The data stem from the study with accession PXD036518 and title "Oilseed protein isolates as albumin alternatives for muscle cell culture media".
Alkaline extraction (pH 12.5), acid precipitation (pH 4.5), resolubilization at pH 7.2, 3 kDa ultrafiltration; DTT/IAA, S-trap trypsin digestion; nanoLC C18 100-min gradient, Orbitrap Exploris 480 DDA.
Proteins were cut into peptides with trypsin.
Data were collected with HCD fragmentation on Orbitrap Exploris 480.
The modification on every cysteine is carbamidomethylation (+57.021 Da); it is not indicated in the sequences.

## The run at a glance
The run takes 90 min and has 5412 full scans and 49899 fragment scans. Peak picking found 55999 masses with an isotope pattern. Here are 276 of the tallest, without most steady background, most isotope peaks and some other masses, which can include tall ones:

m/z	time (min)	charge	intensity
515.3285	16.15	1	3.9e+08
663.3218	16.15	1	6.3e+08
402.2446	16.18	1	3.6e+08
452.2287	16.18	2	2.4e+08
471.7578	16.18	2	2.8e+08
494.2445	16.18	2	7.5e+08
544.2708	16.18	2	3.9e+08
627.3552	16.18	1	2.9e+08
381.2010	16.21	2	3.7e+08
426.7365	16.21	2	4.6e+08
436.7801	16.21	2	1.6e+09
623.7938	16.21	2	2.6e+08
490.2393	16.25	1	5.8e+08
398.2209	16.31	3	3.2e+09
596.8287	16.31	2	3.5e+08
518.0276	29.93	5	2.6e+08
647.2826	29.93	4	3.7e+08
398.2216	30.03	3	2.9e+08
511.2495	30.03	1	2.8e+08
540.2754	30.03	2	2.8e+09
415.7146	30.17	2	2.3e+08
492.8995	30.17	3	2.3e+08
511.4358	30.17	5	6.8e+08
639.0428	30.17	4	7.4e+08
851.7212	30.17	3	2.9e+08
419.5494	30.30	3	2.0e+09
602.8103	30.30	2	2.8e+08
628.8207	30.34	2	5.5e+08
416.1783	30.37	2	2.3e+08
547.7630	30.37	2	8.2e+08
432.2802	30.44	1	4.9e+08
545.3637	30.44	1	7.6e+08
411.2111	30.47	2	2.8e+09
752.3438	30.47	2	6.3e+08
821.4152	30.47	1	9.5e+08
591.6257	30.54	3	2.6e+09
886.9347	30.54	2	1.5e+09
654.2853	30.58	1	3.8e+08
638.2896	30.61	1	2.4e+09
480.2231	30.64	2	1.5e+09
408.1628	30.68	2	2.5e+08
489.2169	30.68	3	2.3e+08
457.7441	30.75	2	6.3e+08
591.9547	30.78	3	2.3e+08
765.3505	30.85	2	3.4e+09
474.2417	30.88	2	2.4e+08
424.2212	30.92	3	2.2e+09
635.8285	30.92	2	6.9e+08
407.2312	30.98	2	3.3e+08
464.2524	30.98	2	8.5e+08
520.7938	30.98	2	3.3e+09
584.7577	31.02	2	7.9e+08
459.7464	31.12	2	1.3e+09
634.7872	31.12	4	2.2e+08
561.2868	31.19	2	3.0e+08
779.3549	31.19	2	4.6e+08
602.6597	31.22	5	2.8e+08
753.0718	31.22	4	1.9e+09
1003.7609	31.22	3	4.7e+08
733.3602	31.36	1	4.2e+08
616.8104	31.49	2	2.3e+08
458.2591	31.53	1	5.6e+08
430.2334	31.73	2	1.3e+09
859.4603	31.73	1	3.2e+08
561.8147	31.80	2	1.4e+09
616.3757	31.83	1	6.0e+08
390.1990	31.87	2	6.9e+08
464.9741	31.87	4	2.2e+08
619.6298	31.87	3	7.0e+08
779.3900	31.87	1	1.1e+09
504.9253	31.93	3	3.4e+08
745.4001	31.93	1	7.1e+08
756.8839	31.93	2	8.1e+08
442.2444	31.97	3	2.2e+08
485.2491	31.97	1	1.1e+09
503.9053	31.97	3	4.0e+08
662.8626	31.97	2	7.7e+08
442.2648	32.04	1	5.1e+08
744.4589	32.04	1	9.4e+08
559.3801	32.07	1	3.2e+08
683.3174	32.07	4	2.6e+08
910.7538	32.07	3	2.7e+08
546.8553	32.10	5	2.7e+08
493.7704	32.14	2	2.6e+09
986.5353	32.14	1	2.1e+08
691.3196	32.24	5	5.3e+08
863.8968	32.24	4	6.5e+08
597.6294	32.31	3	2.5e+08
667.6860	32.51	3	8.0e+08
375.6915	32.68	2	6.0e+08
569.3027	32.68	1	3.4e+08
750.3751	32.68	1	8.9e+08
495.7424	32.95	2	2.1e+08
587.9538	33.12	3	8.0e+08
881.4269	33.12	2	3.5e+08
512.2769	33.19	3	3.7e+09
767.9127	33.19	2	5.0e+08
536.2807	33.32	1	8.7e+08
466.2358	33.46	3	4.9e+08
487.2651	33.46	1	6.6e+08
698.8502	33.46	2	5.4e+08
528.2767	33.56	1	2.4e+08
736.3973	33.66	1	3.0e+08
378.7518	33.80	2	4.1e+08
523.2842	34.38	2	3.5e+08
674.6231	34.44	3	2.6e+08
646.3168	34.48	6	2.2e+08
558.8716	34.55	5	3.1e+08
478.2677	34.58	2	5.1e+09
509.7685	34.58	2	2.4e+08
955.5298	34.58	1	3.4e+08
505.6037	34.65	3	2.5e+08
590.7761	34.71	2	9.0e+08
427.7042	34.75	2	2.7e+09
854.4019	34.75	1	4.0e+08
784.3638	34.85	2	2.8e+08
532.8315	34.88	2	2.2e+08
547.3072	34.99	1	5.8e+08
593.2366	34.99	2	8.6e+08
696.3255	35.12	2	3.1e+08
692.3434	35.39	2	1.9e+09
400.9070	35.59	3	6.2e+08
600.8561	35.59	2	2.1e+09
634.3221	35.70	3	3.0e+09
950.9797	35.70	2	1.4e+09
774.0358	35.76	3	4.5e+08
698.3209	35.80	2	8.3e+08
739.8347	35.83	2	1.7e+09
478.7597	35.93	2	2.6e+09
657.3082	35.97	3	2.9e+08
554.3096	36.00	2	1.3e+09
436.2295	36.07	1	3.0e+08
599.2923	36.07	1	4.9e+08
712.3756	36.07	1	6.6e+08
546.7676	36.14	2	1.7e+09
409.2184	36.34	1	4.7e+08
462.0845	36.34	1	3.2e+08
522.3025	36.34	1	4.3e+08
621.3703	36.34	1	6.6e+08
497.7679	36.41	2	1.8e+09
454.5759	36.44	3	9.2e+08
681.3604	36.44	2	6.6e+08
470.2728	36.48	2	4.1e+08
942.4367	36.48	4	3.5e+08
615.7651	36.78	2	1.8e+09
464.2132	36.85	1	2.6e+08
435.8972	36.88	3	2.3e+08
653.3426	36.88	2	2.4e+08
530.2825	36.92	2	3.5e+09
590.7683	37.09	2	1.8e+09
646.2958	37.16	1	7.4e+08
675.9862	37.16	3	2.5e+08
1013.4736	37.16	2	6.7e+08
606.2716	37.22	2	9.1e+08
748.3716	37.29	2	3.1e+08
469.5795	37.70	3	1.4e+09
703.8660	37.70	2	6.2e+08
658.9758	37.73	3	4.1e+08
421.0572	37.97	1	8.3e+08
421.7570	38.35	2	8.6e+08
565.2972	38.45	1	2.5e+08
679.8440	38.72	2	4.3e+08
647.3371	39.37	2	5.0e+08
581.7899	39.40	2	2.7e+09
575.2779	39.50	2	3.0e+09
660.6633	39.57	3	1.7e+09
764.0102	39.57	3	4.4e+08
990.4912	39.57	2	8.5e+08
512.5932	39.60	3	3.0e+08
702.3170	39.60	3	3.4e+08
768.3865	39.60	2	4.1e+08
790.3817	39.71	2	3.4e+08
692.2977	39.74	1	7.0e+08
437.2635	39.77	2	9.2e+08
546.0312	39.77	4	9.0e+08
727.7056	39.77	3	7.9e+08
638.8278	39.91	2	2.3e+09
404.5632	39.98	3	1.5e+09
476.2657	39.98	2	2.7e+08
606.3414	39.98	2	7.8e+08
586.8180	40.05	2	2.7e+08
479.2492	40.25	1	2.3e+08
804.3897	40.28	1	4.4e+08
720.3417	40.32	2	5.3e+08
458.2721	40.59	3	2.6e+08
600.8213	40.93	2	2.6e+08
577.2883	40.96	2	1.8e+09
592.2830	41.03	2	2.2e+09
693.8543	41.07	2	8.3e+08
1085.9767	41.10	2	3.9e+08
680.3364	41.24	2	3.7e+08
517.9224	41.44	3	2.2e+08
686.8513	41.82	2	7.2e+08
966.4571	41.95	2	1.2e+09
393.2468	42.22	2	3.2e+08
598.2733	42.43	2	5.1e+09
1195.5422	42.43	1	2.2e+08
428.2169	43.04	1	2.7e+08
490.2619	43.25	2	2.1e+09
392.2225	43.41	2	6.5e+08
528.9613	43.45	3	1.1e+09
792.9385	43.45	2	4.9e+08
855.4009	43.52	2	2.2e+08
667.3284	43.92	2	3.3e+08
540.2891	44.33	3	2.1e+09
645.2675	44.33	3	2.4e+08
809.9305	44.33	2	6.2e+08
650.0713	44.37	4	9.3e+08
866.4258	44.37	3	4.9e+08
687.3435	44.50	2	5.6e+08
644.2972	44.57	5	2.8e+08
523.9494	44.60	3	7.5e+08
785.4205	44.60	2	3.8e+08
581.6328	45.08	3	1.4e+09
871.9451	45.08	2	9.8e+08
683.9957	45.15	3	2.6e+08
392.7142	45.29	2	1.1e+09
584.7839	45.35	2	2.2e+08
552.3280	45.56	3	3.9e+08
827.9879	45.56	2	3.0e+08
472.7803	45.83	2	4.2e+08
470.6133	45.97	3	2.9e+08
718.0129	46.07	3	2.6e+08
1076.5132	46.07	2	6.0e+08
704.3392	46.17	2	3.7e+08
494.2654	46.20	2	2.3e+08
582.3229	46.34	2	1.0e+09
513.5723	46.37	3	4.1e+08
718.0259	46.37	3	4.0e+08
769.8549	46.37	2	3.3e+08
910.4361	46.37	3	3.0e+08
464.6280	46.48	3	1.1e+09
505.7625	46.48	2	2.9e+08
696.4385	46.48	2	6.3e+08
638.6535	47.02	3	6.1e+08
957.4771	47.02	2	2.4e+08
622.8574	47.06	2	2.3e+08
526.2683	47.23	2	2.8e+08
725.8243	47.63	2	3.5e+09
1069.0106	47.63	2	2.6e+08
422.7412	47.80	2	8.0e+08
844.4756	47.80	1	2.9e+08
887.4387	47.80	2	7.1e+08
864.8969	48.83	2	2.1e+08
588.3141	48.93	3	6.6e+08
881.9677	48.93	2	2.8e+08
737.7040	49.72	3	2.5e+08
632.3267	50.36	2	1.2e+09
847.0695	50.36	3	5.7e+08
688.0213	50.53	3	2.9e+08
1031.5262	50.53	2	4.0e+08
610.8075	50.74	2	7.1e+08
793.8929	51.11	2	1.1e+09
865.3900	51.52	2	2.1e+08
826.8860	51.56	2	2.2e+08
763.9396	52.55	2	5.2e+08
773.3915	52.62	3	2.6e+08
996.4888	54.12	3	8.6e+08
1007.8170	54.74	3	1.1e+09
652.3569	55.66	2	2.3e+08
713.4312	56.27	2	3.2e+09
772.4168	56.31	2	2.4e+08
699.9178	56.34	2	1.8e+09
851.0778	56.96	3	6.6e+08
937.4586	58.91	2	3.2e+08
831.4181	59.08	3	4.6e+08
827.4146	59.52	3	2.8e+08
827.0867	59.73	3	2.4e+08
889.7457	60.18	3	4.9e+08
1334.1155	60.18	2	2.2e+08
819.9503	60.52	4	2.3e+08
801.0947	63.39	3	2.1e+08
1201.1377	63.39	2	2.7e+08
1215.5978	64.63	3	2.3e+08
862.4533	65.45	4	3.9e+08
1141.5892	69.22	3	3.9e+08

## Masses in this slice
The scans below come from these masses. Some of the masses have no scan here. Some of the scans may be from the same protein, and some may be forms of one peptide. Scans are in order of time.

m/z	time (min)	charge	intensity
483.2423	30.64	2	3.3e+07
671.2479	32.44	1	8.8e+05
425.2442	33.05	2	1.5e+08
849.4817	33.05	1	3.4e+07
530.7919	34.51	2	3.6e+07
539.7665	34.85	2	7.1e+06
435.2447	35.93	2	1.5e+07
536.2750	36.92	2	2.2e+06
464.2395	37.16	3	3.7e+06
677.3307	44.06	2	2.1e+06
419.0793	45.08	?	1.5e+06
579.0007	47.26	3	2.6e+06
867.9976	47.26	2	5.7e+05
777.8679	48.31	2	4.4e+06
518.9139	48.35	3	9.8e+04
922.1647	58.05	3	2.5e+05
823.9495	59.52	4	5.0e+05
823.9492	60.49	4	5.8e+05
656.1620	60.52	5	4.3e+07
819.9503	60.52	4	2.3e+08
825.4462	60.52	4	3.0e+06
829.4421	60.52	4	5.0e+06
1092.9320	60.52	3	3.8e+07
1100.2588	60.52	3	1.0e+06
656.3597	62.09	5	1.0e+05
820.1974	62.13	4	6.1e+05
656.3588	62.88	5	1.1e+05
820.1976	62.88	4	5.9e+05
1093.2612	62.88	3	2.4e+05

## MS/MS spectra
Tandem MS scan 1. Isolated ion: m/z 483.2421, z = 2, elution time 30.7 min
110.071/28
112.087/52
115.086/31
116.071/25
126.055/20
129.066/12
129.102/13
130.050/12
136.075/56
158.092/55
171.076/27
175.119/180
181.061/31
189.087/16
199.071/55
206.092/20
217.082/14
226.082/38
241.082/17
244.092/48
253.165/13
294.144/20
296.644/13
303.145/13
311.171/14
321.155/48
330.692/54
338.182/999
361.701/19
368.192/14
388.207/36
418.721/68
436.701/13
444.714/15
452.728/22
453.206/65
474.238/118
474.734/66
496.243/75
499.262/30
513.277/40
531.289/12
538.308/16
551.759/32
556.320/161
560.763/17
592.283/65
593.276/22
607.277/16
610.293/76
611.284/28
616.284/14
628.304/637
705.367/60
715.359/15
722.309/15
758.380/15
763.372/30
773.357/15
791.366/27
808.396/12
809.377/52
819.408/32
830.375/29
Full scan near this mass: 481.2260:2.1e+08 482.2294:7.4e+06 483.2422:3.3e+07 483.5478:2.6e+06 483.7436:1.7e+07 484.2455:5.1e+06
Top hit: ENLRDYR (98%)
Explained peaks: 112.087 = imm R-17; 136.075 = imm Y; 158.092 = y1-17; 175.119 = y1; 226.082 = b2-18; 244.092 = b2; 296.644 = y4-17^2; 321.155 = y2-17; 338.182 = y2; 361.701 = y5^2; 418.721 = y6^2; 453.206 = y3; 474.238 = precursor-18^2; 474.734 = precursor-17^2; 499.262 = internal NLRD; 513.277 = b4; 592.283 = y4-17; 610.293 = b5-18; 628.304 = b5; 705.367 = y5-17; 763.372 = a6; 773.357 = b6-18; 791.366 = b6; 819.408 = y6-17

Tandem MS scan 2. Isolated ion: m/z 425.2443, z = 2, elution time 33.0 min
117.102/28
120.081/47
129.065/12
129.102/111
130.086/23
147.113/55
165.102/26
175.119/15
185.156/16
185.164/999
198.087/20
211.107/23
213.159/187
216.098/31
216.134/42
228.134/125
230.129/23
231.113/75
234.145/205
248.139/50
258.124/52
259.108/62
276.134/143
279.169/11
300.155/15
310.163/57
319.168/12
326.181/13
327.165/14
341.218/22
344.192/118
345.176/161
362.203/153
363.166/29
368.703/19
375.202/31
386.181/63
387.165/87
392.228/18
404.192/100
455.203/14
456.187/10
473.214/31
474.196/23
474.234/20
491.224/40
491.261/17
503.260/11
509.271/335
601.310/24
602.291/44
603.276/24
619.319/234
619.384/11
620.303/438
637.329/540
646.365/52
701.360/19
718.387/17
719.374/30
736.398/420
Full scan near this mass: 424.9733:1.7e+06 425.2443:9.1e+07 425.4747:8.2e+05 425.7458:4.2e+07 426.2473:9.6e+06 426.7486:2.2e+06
Top hit: IVQFQSK (99%)
Explained peaks: 120.081 = imm F; 129.102 = y1-18; 130.086 = y1-17; 147.113 = y1; 185.164 = a2; 198.087 = internal QS-18; 213.159 = b2; 216.098 = internal QS; 216.134 = y2-18; 228.134 = internal VQ; 234.145 = y2; 248.139 = internal QF-28; 276.134 = internal QF; 310.163 = y5-18^2; 319.168 = y5^2; 341.218 = b3; 344.192 = y3-18; 345.176 = y3-17; 362.203 = y3; 363.166 = internal FQS; 368.703 = y6^2; 375.202 = internal VQF; 404.192 = internal QFQ; 491.224 = internal QFQS; 491.261 = y4-18; 503.260 = internal VQFQ; 509.271 = y4; 619.319 = y5-18; 620.303 = y5-17; 637.329 = y5; 718.387 = y6-18; 719.374 = y6-17; 736.398 = y6

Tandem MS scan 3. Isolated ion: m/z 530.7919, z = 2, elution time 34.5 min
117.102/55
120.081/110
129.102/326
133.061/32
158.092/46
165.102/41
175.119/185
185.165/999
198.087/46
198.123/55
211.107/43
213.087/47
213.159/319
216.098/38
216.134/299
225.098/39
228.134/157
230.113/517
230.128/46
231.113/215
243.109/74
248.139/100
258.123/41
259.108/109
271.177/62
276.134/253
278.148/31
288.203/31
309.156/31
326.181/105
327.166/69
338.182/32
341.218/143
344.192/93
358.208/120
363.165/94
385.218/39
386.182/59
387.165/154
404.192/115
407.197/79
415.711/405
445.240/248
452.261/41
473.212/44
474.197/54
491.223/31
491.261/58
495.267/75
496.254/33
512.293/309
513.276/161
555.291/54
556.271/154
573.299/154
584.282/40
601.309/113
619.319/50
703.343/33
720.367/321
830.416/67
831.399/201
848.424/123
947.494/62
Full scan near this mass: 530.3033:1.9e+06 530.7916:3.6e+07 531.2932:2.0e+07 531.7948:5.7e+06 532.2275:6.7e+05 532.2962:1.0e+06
Compared with scan 2, this peptide measures about 211.10 Da heavier. Shared peaks include scan 2's b2 and b3. Moved by the same mass: that scan's y1 to 358.208 (y3 here), y2 to 445.240 (y4 here), y3 to 573.299 (y5 here), y4 to 720.367 (y6 here), y5 to 848.424 (y7 here).
Top hit: IVQFQSKPN (99%)
Explained peaks: 120.081 = imm F; 133.061 = y1; 185.165 = a2; 198.087 = internal QS-18; 198.123 = internal SK-18; 213.087 = y2-17; 213.159 = b2; 216.098 = internal QS; 216.134 = internal SK; 228.134 = internal VQ; 230.113 = y2; 248.139 = internal QF-28; 276.134 = internal QF; 278.148 = y5-18^2; 326.181 = internal QSK-18; 341.218 = b3; 344.192 = internal QSK; 358.208 = y3; 363.165 = internal FQS; 404.192 = internal QFQ; 415.711 = y7-18^2; 445.240 = y4; 491.223 = internal QFQS; 491.261 = internal FQSK; 555.291 = y5-18; 556.271 = y5-17; 573.299 = y5; 703.343 = y6-17; 720.367 = y6; 830.416 = y7-18; 831.399 = y7-17; 848.424 = y7; 947.494 = y8

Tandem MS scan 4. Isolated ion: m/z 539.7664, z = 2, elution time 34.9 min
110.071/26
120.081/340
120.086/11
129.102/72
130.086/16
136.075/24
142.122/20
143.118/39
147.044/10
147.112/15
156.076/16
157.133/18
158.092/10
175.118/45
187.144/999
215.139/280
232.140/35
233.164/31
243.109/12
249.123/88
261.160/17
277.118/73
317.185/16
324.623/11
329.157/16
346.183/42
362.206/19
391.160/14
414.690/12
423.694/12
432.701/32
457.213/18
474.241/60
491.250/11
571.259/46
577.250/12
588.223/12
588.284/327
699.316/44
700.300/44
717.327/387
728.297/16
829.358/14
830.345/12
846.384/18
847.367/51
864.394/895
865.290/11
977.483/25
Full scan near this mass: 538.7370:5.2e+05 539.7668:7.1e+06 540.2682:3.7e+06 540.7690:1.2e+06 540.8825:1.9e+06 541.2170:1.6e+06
Top hit: TLFENQNGR (99%)
Explained peaks: 120.081 = imm F; 158.092 = y1-17; 175.118 = y1; 187.144 = a2; 215.139 = b2; 232.140 = y2; 233.164 = internal LF-28; 243.109 = internal NQ; 249.123 = internal FE-28; 261.160 = internal LF; 277.118 = internal FE; 329.157 = y3-17; 346.183 = y3; 362.206 = b3; 391.160 = internal FEN; 423.694 = y7-18^2; 432.701 = y7^2; 457.213 = y4-17; 474.241 = y4; 491.250 = b4; 571.259 = y5-17; 588.284 = y5; 699.316 = y6-18; 700.300 = y6-17; 717.327 = y6; 846.384 = y7-18; 847.367 = y7-17; 864.394 = y7; 977.483 = y8

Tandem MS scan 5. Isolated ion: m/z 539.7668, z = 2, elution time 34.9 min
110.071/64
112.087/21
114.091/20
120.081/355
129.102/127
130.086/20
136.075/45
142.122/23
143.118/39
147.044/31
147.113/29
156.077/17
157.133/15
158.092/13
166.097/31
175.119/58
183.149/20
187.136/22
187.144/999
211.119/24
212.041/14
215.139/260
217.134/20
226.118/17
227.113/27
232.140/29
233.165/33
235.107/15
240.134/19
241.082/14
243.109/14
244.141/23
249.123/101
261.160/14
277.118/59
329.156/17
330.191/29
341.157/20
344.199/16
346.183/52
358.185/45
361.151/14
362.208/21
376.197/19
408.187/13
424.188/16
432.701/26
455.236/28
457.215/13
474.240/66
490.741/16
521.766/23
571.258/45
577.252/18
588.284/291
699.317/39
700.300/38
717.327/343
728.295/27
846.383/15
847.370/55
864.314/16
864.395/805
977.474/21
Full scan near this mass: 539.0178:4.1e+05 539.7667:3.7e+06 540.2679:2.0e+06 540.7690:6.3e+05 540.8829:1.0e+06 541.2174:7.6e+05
Same precursor as scan 4 and at about the same time. Shared peaks include that scan's y2, y3, y4, y5, y6, y7, y7^2 and y8.
Top hit: TLFENQNGR (99%)
Explained peaks: 112.087 = imm R-17; 120.081 = imm F; 158.092 = y1-17; 175.119 = y1; 187.144 = a2; 215.139 = b2; 232.140 = y2; 233.165 = internal LF-28; 243.109 = internal NQ; 249.123 = internal FE-28; 261.160 = internal LF; 277.118 = internal FE; 329.156 = y3-17; 344.199 = b3-18; 346.183 = y3; 362.208 = b3; 424.188 = y7-17^2; 432.701 = y7^2; 457.215 = y4-17; 474.240 = y4; 571.258 = y5-17; 588.284 = y5; 699.317 = y6-18; 700.300 = y6-17; 717.327 = y6; 846.383 = y7-18; 847.370 = y7-17; 864.395 = y7; 977.474 = y8

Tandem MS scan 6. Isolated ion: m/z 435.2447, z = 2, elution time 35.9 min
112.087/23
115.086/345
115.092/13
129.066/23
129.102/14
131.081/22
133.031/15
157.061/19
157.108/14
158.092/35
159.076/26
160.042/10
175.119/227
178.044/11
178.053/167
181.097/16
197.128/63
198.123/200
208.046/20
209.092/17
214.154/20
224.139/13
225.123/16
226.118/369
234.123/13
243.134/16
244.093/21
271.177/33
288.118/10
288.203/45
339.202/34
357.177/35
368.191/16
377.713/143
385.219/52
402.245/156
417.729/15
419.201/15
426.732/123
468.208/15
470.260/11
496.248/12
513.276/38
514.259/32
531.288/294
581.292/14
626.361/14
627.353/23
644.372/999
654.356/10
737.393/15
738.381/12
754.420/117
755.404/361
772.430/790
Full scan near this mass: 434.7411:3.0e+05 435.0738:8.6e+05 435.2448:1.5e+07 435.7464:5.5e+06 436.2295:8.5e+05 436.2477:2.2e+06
Top hit: PQLENLR (99%)
Explained peaks: 112.087 = imm R-17; 157.108 = y1-18; 158.092 = y1-17; 175.119 = y1; 198.123 = a2; 209.092 = b2-17; 225.123 = internal LE-18; 226.118 = b2; 243.134 = internal LE; 244.093 = internal EN; 271.177 = y2-17; 288.203 = y2; 339.202 = b3; 357.177 = internal LEN; 377.713 = y6-18^2; 385.219 = y3-17; 402.245 = y3; 426.732 = precursor-17^2; 470.260 = internal LENL; 513.276 = y4-18; 514.259 = y4-17; 531.288 = y4; 626.361 = y5-18; 644.372 = y5; 754.420 = y6-18; 755.404 = y6-17; 772.430 = y6

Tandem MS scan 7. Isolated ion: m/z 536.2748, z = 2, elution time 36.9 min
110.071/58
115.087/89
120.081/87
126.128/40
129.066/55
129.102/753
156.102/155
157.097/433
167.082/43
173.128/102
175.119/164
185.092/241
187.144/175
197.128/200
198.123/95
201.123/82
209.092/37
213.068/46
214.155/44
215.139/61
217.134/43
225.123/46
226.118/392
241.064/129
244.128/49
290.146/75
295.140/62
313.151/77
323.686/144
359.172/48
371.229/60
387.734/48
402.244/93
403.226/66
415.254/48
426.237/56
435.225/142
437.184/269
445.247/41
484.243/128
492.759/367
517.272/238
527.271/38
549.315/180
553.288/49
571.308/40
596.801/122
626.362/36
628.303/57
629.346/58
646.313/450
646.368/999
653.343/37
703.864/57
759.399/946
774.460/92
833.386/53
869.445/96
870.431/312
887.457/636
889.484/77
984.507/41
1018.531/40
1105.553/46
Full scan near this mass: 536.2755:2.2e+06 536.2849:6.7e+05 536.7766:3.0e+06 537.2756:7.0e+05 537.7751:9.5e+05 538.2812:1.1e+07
Top hit: SPQLENLRD (99%)
Explained peaks: 157.097 = a2; 167.082 = b2-18; 185.092 = b2; 198.123 = internal PQ-28; 226.118 = internal PQ; 290.146 = y2; 295.140 = b3-18; 313.151 = b3; 403.226 = y3; 426.237 = b4; 435.225 = y7-18^2; 484.243 = y8-17^2; 492.759 = y8^2; 517.272 = y4; 527.271 = precursor-18^2; 628.303 = y5-18; 646.313 = y5; 759.399 = y6; 869.445 = y7-18; 870.431 = y7-17; 887.457 = y7; 984.507 = y8

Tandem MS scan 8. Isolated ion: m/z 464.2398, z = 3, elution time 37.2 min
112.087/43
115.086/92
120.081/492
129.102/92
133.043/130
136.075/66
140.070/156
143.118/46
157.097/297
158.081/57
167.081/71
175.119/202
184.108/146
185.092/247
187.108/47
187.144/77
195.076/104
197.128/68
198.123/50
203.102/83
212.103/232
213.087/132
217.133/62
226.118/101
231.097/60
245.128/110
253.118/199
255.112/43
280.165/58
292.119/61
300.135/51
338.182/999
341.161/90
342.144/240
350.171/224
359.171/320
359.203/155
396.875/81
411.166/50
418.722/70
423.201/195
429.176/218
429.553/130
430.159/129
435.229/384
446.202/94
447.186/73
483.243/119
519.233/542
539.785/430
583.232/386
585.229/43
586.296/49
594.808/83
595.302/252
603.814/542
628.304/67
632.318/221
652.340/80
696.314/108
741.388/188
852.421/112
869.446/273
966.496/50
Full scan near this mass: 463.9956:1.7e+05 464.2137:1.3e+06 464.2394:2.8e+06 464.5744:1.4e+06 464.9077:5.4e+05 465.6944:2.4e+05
Relative to scan 1, the neutral mass is about 425.23 Da heavier. The peaks in common include scan 1's y1, y2 and y6^2.
Top hit: SPQLENLRDYR (99%)
Explained peaks: 112.087 = imm R-17; 136.075 = imm Y; 157.097 = a2; 167.081 = b2-18; 175.119 = y1; 185.092 = b2; 338.182 = y2; 418.722 = y6^2; 435.229 = y10^3; 483.243 = y7^2; 539.785 = y8^2; 594.808 = y9-18^2; 595.302 = y9-17^2; 603.814 = y9^2; 652.340 = y10^2

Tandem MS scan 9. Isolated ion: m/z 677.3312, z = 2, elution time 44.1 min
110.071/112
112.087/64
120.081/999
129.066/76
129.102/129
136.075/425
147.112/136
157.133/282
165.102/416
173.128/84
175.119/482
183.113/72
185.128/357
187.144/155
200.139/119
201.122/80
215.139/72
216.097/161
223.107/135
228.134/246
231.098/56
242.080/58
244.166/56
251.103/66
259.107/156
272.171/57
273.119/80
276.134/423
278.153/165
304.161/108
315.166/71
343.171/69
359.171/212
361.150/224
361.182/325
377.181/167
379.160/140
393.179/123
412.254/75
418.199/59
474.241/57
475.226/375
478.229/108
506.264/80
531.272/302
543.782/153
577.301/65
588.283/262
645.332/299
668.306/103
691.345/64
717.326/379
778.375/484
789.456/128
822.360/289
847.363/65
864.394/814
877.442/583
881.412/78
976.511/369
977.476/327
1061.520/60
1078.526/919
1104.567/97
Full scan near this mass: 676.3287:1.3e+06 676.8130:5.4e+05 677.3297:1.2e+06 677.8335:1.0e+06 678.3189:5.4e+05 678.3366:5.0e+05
Against scan 5, this peptide measures about 275.13 Da heavier. Recurring here: that scan's y1, y4, y5, y6, y7 and y8.
Top hit: FQTLFENQNGR (99%)
Explained peaks: 112.087 = imm R-17; 120.081 = imm F; 175.119 = y1; 259.107 = b2-17; 276.134 = b2; 359.171 = y6^2; 377.181 = b3; 474.241 = y4; 588.283 = y5; 717.326 = y6; 847.363 = y7-17; 864.394 = y7; 977.476 = y8; 1078.526 = y9

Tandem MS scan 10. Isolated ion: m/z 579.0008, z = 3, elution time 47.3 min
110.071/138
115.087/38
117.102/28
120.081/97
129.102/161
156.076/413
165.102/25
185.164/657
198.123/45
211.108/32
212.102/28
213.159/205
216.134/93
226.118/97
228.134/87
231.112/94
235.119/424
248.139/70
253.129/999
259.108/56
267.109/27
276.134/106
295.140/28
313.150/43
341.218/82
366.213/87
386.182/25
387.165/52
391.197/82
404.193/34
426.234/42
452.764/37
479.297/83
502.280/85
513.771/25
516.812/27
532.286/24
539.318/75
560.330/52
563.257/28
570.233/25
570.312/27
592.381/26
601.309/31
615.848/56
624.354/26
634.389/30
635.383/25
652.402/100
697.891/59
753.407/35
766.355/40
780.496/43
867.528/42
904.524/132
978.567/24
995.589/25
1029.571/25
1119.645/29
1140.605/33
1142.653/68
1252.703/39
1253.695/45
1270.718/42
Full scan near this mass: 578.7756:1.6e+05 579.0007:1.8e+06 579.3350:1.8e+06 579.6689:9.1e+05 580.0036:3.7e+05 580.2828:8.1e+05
Compared with scan 3, this peptide measures about 674.41 Da heavier. Shared peaks include that scan's b2 and b3. Shifted by that mass: scan 3's y2 to 904.524 (y8 here), y4 to 1119.645 (y10 here).
Top hit: IVQFQSKPNTILLPH (99%)
Explained peaks: 110.071 = imm H; 120.081 = imm F; 156.076 = y1; 185.164 = a2; 198.123 = internal SK-18; 212.102 = internal PN; 213.159 = b2; 216.134 = internal SK; 228.134 = internal VQ; 235.119 = y2-18; 248.139 = internal QF-28; 253.129 = y2; 276.134 = internal QF; 295.140 = internal PNT-18; 313.150 = internal PNT; 341.218 = b3; 366.213 = y3; 404.193 = internal QFQ; 426.234 = internal PNTI; 452.764 = y8^2; 479.297 = y4; 516.812 = y9^2; 539.318 = internal PNTIL; 560.330 = y10^2; 592.381 = y5; 615.848 = y11-17^2; 624.354 = y11^2; 652.402 = internal PNTILL; 697.891 = y12^2; 753.407 = y13-17^2; 904.524 = y8; 1119.645 = y10

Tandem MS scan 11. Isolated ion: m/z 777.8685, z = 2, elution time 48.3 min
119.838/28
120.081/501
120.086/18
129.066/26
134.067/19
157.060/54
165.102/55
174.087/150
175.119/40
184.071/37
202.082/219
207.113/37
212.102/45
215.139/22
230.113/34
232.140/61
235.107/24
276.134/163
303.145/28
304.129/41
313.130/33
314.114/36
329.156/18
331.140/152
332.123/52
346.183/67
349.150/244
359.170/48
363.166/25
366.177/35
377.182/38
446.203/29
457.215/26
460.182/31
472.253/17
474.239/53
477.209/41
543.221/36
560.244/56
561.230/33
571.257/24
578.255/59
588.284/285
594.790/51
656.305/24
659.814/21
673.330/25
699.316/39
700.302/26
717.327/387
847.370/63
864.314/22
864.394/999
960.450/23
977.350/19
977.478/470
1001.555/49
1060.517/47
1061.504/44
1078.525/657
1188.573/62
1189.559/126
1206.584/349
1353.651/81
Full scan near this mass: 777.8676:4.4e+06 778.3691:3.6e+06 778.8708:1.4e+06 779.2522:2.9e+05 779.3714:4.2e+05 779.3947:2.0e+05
Relative to scan 9, this peptide measures about 201.07 Da heavier. Shared peaks include that scan's y1, y4, y5, y6, y6^2, y7, y8 and y9. Shifted by that mass: scan 9's b2 to 477.209 (b4 here), b3 to 578.255 (b5 here).
Top hit: NSFQTLFENQNGR (99%)
Explained peaks: 120.081 = imm F; 174.087 = a2; 175.119 = y1; 184.071 = b2-18; 202.082 = b2; 207.113 = internal SF-28; 212.102 = internal QT-18; 215.139 = internal TL; 230.113 = internal QT; 232.140 = y2; 235.107 = internal SF; 276.134 = internal FQ; 329.156 = y3-17; 331.140 = b3-18; 332.123 = b3-17; 346.183 = y3; 349.150 = b3; 359.170 = y6^2; 363.166 = internal SFQ; 377.182 = internal FQT; 457.215 = y4-17; 460.182 = b4-17; 474.239 = y4; 477.209 = b4; 560.244 = b5-18; 561.230 = b5-17; 571.257 = y5-17; 578.255 = b5; 588.284 = y5; 594.790 = y10-18^2; 673.330 = b6-18; 699.316 = y6-18; 700.302 = y6-17; 717.327 = y6; 847.370 = y7-17; 864.394 = y7; 960.450 = y8-17; 977.478 = y8; 1060.517 = y9-18; 1061.504 = y9-17; 1078.525 = y9; 1188.573 = y10-18; 1189.559 = y10-17; 1206.584 = y10; 1353.651 = y11

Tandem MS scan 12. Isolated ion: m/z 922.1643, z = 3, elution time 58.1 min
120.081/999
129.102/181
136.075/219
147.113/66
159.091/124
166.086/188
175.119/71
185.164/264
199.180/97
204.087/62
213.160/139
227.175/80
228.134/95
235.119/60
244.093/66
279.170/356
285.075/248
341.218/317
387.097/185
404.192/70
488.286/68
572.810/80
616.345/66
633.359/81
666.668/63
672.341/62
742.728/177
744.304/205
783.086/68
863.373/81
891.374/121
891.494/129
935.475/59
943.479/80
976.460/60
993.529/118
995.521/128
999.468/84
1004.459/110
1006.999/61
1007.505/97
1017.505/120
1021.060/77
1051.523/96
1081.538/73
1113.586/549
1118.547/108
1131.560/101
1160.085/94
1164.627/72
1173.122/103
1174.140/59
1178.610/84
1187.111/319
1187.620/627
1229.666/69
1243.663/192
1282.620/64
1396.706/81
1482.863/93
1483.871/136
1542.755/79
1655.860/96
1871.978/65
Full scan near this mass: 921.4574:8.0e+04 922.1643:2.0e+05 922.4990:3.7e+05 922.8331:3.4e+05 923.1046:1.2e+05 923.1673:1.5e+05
Relative to scan 10, the neutral mass is about 1029.49 Da heavier. The peaks in common include scan 10's b2 and b3. Moved by the same mass: scan 10's y2 to 1282.620 (y11 here).
Top hit: IVQFQSKPNTILLPHHADADFLLF (90%)
Explained peaks: 120.081 = imm F; 166.086 = y1; 185.164 = a2; 199.180 = internal IL-28; 213.160 = b2; 227.175 = internal IL; 228.134 = internal VQ; 235.119 = internal PH; 279.170 = y2; 341.218 = b3; 404.192 = internal QFQ; 488.286 = b4; 616.345 = b5; 1113.586 = b20^2; 1178.610 = b21-17^2; 1187.111 = b21^2; 1187.620 = b21^2 iso1; 1243.663 = b22^2; 1282.620 = y11; 1482.863 = b13; 1483.871 = b13 iso1

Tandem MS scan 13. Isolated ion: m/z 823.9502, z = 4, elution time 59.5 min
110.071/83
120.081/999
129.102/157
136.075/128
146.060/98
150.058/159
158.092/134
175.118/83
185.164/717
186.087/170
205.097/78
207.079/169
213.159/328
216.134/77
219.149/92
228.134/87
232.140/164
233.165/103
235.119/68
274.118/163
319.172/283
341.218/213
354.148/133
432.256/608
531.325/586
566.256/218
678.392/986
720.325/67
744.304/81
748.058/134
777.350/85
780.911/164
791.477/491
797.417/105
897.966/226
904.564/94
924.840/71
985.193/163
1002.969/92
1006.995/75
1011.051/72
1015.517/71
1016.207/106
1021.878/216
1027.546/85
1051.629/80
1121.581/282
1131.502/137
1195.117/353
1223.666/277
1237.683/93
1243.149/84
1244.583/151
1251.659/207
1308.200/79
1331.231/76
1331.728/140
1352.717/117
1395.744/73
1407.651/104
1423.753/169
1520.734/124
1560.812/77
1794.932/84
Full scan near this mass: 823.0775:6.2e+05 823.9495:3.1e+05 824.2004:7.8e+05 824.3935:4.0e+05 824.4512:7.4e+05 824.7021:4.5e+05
Top hit: no reliable match

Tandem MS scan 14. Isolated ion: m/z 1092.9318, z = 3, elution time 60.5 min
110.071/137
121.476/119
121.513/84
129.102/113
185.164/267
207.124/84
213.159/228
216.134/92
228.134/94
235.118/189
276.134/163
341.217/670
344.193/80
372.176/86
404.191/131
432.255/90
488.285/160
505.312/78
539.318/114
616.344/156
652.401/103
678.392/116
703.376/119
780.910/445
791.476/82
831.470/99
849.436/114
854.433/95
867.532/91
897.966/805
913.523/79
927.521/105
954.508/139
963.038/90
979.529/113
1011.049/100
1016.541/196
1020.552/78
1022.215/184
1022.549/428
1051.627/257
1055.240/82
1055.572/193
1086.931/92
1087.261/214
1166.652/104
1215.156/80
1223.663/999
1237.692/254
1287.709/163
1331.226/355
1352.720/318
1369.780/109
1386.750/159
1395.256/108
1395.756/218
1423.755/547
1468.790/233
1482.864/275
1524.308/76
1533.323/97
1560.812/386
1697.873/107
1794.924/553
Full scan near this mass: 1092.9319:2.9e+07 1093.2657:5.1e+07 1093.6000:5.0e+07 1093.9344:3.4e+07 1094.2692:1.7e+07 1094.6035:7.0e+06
Against scan 12, the neutral mass is about 512.30 Da heavier. Recurring here: scan 12's b2, b3, b4, b5 and b13. Moved by the same mass: that scan's y1 to 678.392 (y6 here), y2 to 791.476 (y7 here), y11 to 1794.924 (y16 here).
Top hit: IVQFQSKPNTILLPHHADADFLLFVLSGR (99%)
Explained peaks: 110.071 = imm H; 185.164 = a2; 207.124 = internal PH-28; 213.159 = b2; 216.134 = internal SK; 228.134 = internal VQ; 235.118 = internal PH; 276.134 = internal QF; 341.217 = b3; 344.193 = internal QSK; 372.176 = internal PHH; 404.191 = internal QFQ; 432.255 = y4; 488.285 = b4; 539.318 = internal PNTIL; 616.344 = b5; 652.401 = internal PNTILL; 678.392 = y6; 703.376 = b6; 780.910 = y14^2; 791.476 = y7; 831.470 = b7; 849.436 = y15^2; 897.966 = y16^2; 927.521 = b16^2; 954.508 = y17^2; 963.038 = b17^2; 979.529 = y26^3; 1011.049 = y18^2; 1020.552 = b18^2; 1022.215 = y27^3; 1022.549 = y27^3 iso1; 1051.627 = y9; 1055.240 = y28^3; 1055.572 = y28^3 iso1; 1086.931 = precursor-18^3; 1087.261 = precursor-17^3; 1166.652 = y10; 1215.156 = y22-17^2; 1223.663 = y22^2; 1237.692 = y11; 1287.709 = y23^2; 1331.226 = y24^2; 1352.720 = y12; 1369.780 = b12; 1386.750 = y25-17^2; 1395.256 = y25^2; 1395.756 = y25^2 iso1; 1423.755 = y13; 1468.790 = y26^2; 1482.864 = b13; 1524.308 = y27-17^2; 1560.812 = y14; 1697.873 = y15; 1794.924 = y16

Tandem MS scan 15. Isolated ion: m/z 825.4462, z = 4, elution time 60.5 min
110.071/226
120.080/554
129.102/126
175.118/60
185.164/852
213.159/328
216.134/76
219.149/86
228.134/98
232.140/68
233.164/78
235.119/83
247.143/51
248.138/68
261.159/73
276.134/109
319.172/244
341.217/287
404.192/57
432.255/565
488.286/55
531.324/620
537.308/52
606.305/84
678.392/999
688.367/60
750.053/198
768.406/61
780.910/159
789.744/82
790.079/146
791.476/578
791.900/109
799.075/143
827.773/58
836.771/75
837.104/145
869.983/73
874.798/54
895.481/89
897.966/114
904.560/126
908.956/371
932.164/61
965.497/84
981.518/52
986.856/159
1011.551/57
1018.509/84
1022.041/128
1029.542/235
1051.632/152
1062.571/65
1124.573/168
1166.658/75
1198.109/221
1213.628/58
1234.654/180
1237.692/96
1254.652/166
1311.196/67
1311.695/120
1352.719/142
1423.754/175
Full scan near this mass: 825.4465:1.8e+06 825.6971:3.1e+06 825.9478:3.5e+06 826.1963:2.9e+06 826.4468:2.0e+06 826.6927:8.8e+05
Top hit: unknown

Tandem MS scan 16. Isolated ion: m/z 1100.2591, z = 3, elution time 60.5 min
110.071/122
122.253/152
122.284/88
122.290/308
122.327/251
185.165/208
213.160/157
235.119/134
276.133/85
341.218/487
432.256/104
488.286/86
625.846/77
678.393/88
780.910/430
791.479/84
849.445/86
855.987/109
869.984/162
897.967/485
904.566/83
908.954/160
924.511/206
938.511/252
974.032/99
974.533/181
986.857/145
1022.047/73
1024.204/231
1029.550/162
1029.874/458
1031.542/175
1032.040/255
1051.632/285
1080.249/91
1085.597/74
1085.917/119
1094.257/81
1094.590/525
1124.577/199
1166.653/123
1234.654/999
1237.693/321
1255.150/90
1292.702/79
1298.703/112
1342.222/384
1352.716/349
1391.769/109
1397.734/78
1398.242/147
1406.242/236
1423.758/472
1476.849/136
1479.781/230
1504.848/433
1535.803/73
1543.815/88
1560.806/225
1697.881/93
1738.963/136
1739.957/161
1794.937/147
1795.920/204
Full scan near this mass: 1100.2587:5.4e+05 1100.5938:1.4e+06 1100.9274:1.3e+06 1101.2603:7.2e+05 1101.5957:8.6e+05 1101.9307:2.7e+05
Top hit: unassigned

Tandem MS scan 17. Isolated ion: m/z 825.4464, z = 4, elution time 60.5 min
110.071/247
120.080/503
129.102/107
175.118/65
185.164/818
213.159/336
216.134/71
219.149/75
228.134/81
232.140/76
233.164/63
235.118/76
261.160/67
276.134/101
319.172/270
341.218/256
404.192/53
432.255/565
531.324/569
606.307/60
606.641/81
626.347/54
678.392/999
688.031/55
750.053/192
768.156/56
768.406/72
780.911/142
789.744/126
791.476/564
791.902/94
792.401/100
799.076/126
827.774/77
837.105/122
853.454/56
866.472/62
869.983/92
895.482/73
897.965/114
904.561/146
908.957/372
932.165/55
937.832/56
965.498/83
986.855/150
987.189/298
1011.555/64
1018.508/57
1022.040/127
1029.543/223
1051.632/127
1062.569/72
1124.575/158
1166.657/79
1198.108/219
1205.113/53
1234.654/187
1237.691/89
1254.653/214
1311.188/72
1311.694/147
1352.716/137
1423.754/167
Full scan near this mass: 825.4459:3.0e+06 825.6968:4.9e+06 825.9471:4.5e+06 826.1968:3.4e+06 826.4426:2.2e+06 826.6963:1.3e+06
Top hit: unknown

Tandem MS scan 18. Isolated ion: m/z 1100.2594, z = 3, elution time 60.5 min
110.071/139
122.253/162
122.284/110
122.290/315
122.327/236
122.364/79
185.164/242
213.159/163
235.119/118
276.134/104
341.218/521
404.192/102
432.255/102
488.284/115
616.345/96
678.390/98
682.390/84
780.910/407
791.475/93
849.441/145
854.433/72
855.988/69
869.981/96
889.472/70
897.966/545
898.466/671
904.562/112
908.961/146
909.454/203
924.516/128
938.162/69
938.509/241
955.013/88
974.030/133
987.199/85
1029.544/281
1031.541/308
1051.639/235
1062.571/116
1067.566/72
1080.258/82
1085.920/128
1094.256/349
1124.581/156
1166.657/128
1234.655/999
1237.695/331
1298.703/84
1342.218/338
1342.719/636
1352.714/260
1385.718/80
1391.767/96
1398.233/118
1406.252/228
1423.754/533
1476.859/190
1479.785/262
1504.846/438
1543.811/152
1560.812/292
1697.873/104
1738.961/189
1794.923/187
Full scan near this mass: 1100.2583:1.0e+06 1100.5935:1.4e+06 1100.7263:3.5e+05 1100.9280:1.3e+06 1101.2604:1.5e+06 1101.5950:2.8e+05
Top hit: unknown

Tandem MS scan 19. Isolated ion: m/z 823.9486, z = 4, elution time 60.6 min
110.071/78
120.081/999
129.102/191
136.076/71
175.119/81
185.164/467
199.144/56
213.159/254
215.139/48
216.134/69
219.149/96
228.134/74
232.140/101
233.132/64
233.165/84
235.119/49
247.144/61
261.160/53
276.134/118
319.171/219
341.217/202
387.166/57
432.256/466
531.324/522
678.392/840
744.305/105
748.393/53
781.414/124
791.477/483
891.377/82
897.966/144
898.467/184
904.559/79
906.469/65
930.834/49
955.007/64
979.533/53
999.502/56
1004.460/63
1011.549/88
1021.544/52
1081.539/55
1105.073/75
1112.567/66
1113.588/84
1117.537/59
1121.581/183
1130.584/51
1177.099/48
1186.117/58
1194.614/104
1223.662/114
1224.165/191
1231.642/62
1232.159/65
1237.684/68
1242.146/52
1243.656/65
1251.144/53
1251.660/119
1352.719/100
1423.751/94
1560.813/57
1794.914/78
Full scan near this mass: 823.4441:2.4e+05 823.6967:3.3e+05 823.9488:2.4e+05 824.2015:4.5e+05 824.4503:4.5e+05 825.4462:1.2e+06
Top hit: IVQFQSKP[+15.9949]NTILLPHHADADFLLFVLSGR (50%)
Explained peaks: 110.071 = imm H; 120.081 = imm F; 175.119 = y1; 185.164 = a2; 213.159 = b2; 215.139 = internal TI; 216.134 = internal SK; 219.149 = internal FV-28; 228.134 = internal VQ; 232.140 = y2; 233.165 = internal FL-28; 235.119 = internal PH; 247.144 = internal FV; 261.160 = internal FL; 276.134 = internal QF; 319.171 = y3; 341.217 = b3; 432.256 = y4; 531.324 = y5; 678.392 = y6; 791.477 = y7; 897.966 = y16^2; 898.467 = y16^2 iso1; 904.559 = y8; 1112.567 = b20-18^2; 1121.581 = b20^2; 1186.117 = b21-18^2; 1237.684 = y11; 1251.660 = b22^2; 1352.719 = y12; 1423.751 = y13; 1560.813 = y14; 1794.914 = y16

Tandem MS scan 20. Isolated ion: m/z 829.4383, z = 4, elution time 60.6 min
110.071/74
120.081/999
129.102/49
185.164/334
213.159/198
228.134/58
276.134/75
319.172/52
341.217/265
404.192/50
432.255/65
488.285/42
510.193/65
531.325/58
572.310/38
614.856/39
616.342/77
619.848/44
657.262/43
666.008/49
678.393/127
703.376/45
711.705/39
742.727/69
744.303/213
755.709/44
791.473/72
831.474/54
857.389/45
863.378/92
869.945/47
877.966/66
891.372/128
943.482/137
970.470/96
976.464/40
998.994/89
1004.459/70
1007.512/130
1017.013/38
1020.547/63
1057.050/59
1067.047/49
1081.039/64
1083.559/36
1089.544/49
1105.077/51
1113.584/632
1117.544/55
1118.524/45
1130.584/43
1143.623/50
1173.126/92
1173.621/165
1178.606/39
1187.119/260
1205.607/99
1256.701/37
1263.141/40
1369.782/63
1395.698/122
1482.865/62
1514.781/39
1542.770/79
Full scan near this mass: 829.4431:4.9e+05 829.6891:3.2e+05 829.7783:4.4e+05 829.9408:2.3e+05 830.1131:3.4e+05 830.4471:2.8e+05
Top hit: no reliable match

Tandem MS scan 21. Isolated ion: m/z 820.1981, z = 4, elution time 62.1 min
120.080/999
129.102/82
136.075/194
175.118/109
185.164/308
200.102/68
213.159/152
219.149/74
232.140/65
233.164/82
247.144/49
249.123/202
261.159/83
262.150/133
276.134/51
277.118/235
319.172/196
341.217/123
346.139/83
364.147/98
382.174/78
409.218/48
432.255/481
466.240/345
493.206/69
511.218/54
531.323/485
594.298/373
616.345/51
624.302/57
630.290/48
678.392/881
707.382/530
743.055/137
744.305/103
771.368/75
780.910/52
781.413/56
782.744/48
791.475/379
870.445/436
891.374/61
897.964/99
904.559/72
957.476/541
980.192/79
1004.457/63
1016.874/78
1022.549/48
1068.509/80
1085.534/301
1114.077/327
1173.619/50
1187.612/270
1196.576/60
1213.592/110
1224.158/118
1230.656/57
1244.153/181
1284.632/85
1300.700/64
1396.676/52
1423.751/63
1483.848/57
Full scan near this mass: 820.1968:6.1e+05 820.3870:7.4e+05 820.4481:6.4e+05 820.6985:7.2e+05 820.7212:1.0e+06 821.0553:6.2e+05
Against scan 14, the neutral mass is about 0.99 Da heavier. The peaks in common include that scan's b3, b5, y4, y6, y7, y13, y14^2 and y16^2. Moved by the same mass, divided by the ion's charge: scan 14's b13 to 1483.848, y22^2 to 1224.158, y27^3 to 1022.549.
Top hit: IVQFQSKPN[+0.9840]TILLPHHADADFLLFVLSGR (85%)
Explained peaks: 120.080 = imm F; 175.118 = y1; 185.164 = a2; 213.159 = b2; 219.149 = internal FV-28; 232.140 = y2; 233.164 = internal FL-28; 247.144 = internal FV; 261.159 = internal FL; 276.134 = internal QF; 319.172 = y3; 341.217 = b3; 432.255 = y4; 531.323 = y5; 616.345 = b5; 678.392 = y6; 743.055 = b20^3; 780.910 = y14^2; 781.413 = y14^2 iso1; 791.475 = y7; 897.964 = y16^2; 904.559 = y8; 1022.549 = y27^3; 1114.077 = b20^2; 1187.612 = b21^2; 1224.158 = y22^2; 1244.153 = b22^2; 1300.700 = b23^2; 1423.751 = y13; 1483.848 = b13

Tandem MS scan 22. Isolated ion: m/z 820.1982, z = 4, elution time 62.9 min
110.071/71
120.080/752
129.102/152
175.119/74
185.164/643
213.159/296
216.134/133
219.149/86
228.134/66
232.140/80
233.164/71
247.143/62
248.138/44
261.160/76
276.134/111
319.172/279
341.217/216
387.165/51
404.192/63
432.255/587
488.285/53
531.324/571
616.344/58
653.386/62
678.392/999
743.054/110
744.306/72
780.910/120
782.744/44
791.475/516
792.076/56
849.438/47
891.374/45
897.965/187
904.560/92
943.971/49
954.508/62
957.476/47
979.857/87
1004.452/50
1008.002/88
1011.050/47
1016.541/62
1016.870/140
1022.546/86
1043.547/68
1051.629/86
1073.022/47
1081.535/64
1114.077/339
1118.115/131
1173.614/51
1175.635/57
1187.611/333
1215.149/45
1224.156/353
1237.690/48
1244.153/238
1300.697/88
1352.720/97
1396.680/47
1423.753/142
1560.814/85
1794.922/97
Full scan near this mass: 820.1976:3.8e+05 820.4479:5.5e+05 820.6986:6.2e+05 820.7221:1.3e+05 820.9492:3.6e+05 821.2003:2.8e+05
Same precursor as scan 21. Shared peaks include that scan's y6, y7, y8, y13, y14^2, y16^2, y22^2 and y27^3.
Top hit: IVQFQSKPN[+0.9840]TILLPHHADADFLLFVLSGR (99%)
Explained peaks: 110.071 = imm H; 120.080 = imm F; 175.119 = y1; 185.164 = a2; 213.159 = b2; 216.134 = internal SK; 219.149 = internal FV-28; 228.134 = internal VQ; 232.140 = y2; 233.164 = internal FL-28; 247.143 = internal FV; 248.138 = internal QF-28; 261.160 = internal FL; 276.134 = internal QF; 319.172 = y3; 341.217 = b3; 404.192 = internal QFQ; 432.255 = y4; 488.285 = b4; 531.324 = y5; 616.344 = b5; 653.386 = internal PN[+0.9840]TILL; 678.392 = y6; 743.054 = b20^3; 780.910 = y14^2; 791.475 = y7; 792.076 = b21^3; 849.438 = y15^2; 897.965 = y16^2; 904.560 = y8; 954.508 = y17^2; 979.857 = y26^3; 1011.050 = y18^2; 1022.546 = y27^3; 1043.547 = b9; 1051.629 = y9; 1114.077 = b20^2; 1118.115 = y20^2; 1175.635 = y21^2; 1187.611 = b21^2; 1215.149 = y22-18^2; 1224.156 = y22^2; 1237.690 = y11; 1244.153 = b22^2; 1300.697 = b23^2; 1352.720 = y12; 1423.753 = y13; 1560.814 = y14; 1794.922 = y16

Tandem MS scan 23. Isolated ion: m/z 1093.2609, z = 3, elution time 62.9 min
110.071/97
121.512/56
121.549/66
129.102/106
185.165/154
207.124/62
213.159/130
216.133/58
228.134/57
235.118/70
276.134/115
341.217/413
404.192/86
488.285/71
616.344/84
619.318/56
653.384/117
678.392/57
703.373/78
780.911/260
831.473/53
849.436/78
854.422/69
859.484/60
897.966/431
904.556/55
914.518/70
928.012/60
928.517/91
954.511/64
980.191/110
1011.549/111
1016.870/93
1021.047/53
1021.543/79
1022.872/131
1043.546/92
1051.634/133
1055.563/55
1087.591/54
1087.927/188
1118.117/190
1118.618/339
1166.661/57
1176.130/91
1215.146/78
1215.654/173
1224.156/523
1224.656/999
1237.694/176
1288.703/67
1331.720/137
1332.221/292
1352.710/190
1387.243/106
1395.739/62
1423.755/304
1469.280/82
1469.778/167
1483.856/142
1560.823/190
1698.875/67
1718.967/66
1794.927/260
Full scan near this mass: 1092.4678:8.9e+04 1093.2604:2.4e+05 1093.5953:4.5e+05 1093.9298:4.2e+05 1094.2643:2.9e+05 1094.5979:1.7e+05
The same neutral mass as scan 21, at another charge. Recurring here: scan 21's b5, b13, y6, y8, y13, y14^2, y16^2 and y22^2.
Top hit: IVQFQSKPN[+0.9840]TILLPHHADADFLLFVLSGR (98%)
Explained peaks: 110.071 = imm H; 185.165 = a2; 207.124 = internal PH-28; 213.159 = b2; 216.133 = internal SK; 228.134 = internal VQ; 235.118 = internal PH; 276.134 = internal QF; 341.217 = b3; 404.192 = internal QFQ; 488.285 = b4; 616.344 = b5; 653.384 = internal PN[+0.9840]TILL; 678.392 = y6; 703.373 = b6; 780.911 = y14^2; 831.473 = b7; 849.436 = y15^2; 859.484 = b15^2; 897.966 = y16^2; 904.556 = y8; 928.012 = b16^2; 928.517 = b8; 954.511 = y17^2; 1021.047 = b18^2; 1021.543 = b18^2 iso1; 1043.546 = b9; 1051.634 = y9; 1055.563 = y28^3; 1087.591 = precursor-17^3; 1087.927 = precursor-17^3 iso1; 1118.117 = y20^2; 1118.618 = y20^2 iso1; 1166.661 = y10; 1215.146 = y22-18^2; 1215.654 = y22-17^2; 1224.156 = y22^2; 1224.656 = y22^2 iso1; 1237.694 = y11; 1331.720 = y24^2; 1332.221 = y24^2 iso1; 1352.710 = y12; 1387.243 = y25-17^2; 1395.739 = y25^2; 1423.755 = y13; 1469.280 = y26^2; 1469.778 = y26^2 iso1; 1483.856 = b13; 1560.823 = y14; 1794.927 = y16

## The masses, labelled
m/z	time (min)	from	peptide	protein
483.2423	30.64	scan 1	ENLRDYR	CG-4
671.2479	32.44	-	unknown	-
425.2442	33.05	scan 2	IVQFQSK	CG-4
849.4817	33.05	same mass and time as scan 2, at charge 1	IVQFQSK	CG-4
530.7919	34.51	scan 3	IVQFQSKPN	CG-4
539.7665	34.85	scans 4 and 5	TLFENQNGR	CG-4
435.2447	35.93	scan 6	PQLENLR	CG-4
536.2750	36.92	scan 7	SPQLENLRD	CG-4
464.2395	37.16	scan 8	SPQLENLRDYR	CG-4
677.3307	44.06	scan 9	FQTLFENQNGR	CG-4
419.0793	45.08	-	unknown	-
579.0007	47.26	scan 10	IVQFQSKPNTILLPH	CG-4
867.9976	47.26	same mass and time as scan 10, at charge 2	IVQFQSKPNTILLPH	CG-4
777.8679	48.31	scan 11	NSFQTLFENQNGR	CG-4
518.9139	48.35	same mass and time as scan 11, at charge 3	NSFQTLFENQNGR	CG-4
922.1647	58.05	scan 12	IVQFQSKPNTILLPHHADADFLLF	CG-4
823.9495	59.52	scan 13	unknown	-
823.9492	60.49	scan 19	IVQFQSKP[+15.9949]NTILLPHHADADFLLFVLSGR (only a guess)	CG-4, if the peptide is right
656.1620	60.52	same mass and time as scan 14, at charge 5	IVQFQSKPNTILLPHHADADFLLFVLSGR	CG-4
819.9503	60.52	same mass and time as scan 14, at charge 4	IVQFQSKPNTILLPHHADADFLLFVLSGR	CG-4
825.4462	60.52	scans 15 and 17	unknown	-
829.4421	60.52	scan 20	unknown	-
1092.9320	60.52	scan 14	IVQFQSKPNTILLPHHADADFLLFVLSGR	CG-4
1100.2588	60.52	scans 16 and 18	unknown	-
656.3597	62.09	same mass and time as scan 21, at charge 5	IVQFQSKPN[+0.9840]TILLPHHADADFLLFVLSGR	CG-4
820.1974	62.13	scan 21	IVQFQSKPN[+0.9840]TILLPHHADADFLLFVLSGR	CG-4
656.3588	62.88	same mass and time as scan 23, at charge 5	IVQFQSKPN[+0.9840]TILLPHHADADFLLFVLSGR	CG-4
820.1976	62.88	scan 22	IVQFQSKPN[+0.9840]TILLPHHADADFLLFVLSGR	CG-4
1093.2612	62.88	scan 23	IVQFQSKPN[+0.9840]TILLPHHADADFLLFVLSGR	CG-4

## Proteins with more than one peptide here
- Scans 1, 2, 3, 4, 5, 6, 7, 8, 9, 10, 11, 12, 14, 21, 22 and 23: 12 peptides of Beta-conglycinin beta subunit 2 (CG-4, F7J077). These scans cover residues 40-52 and 63-102 of its 439 residues. Scan 19 may belong here too.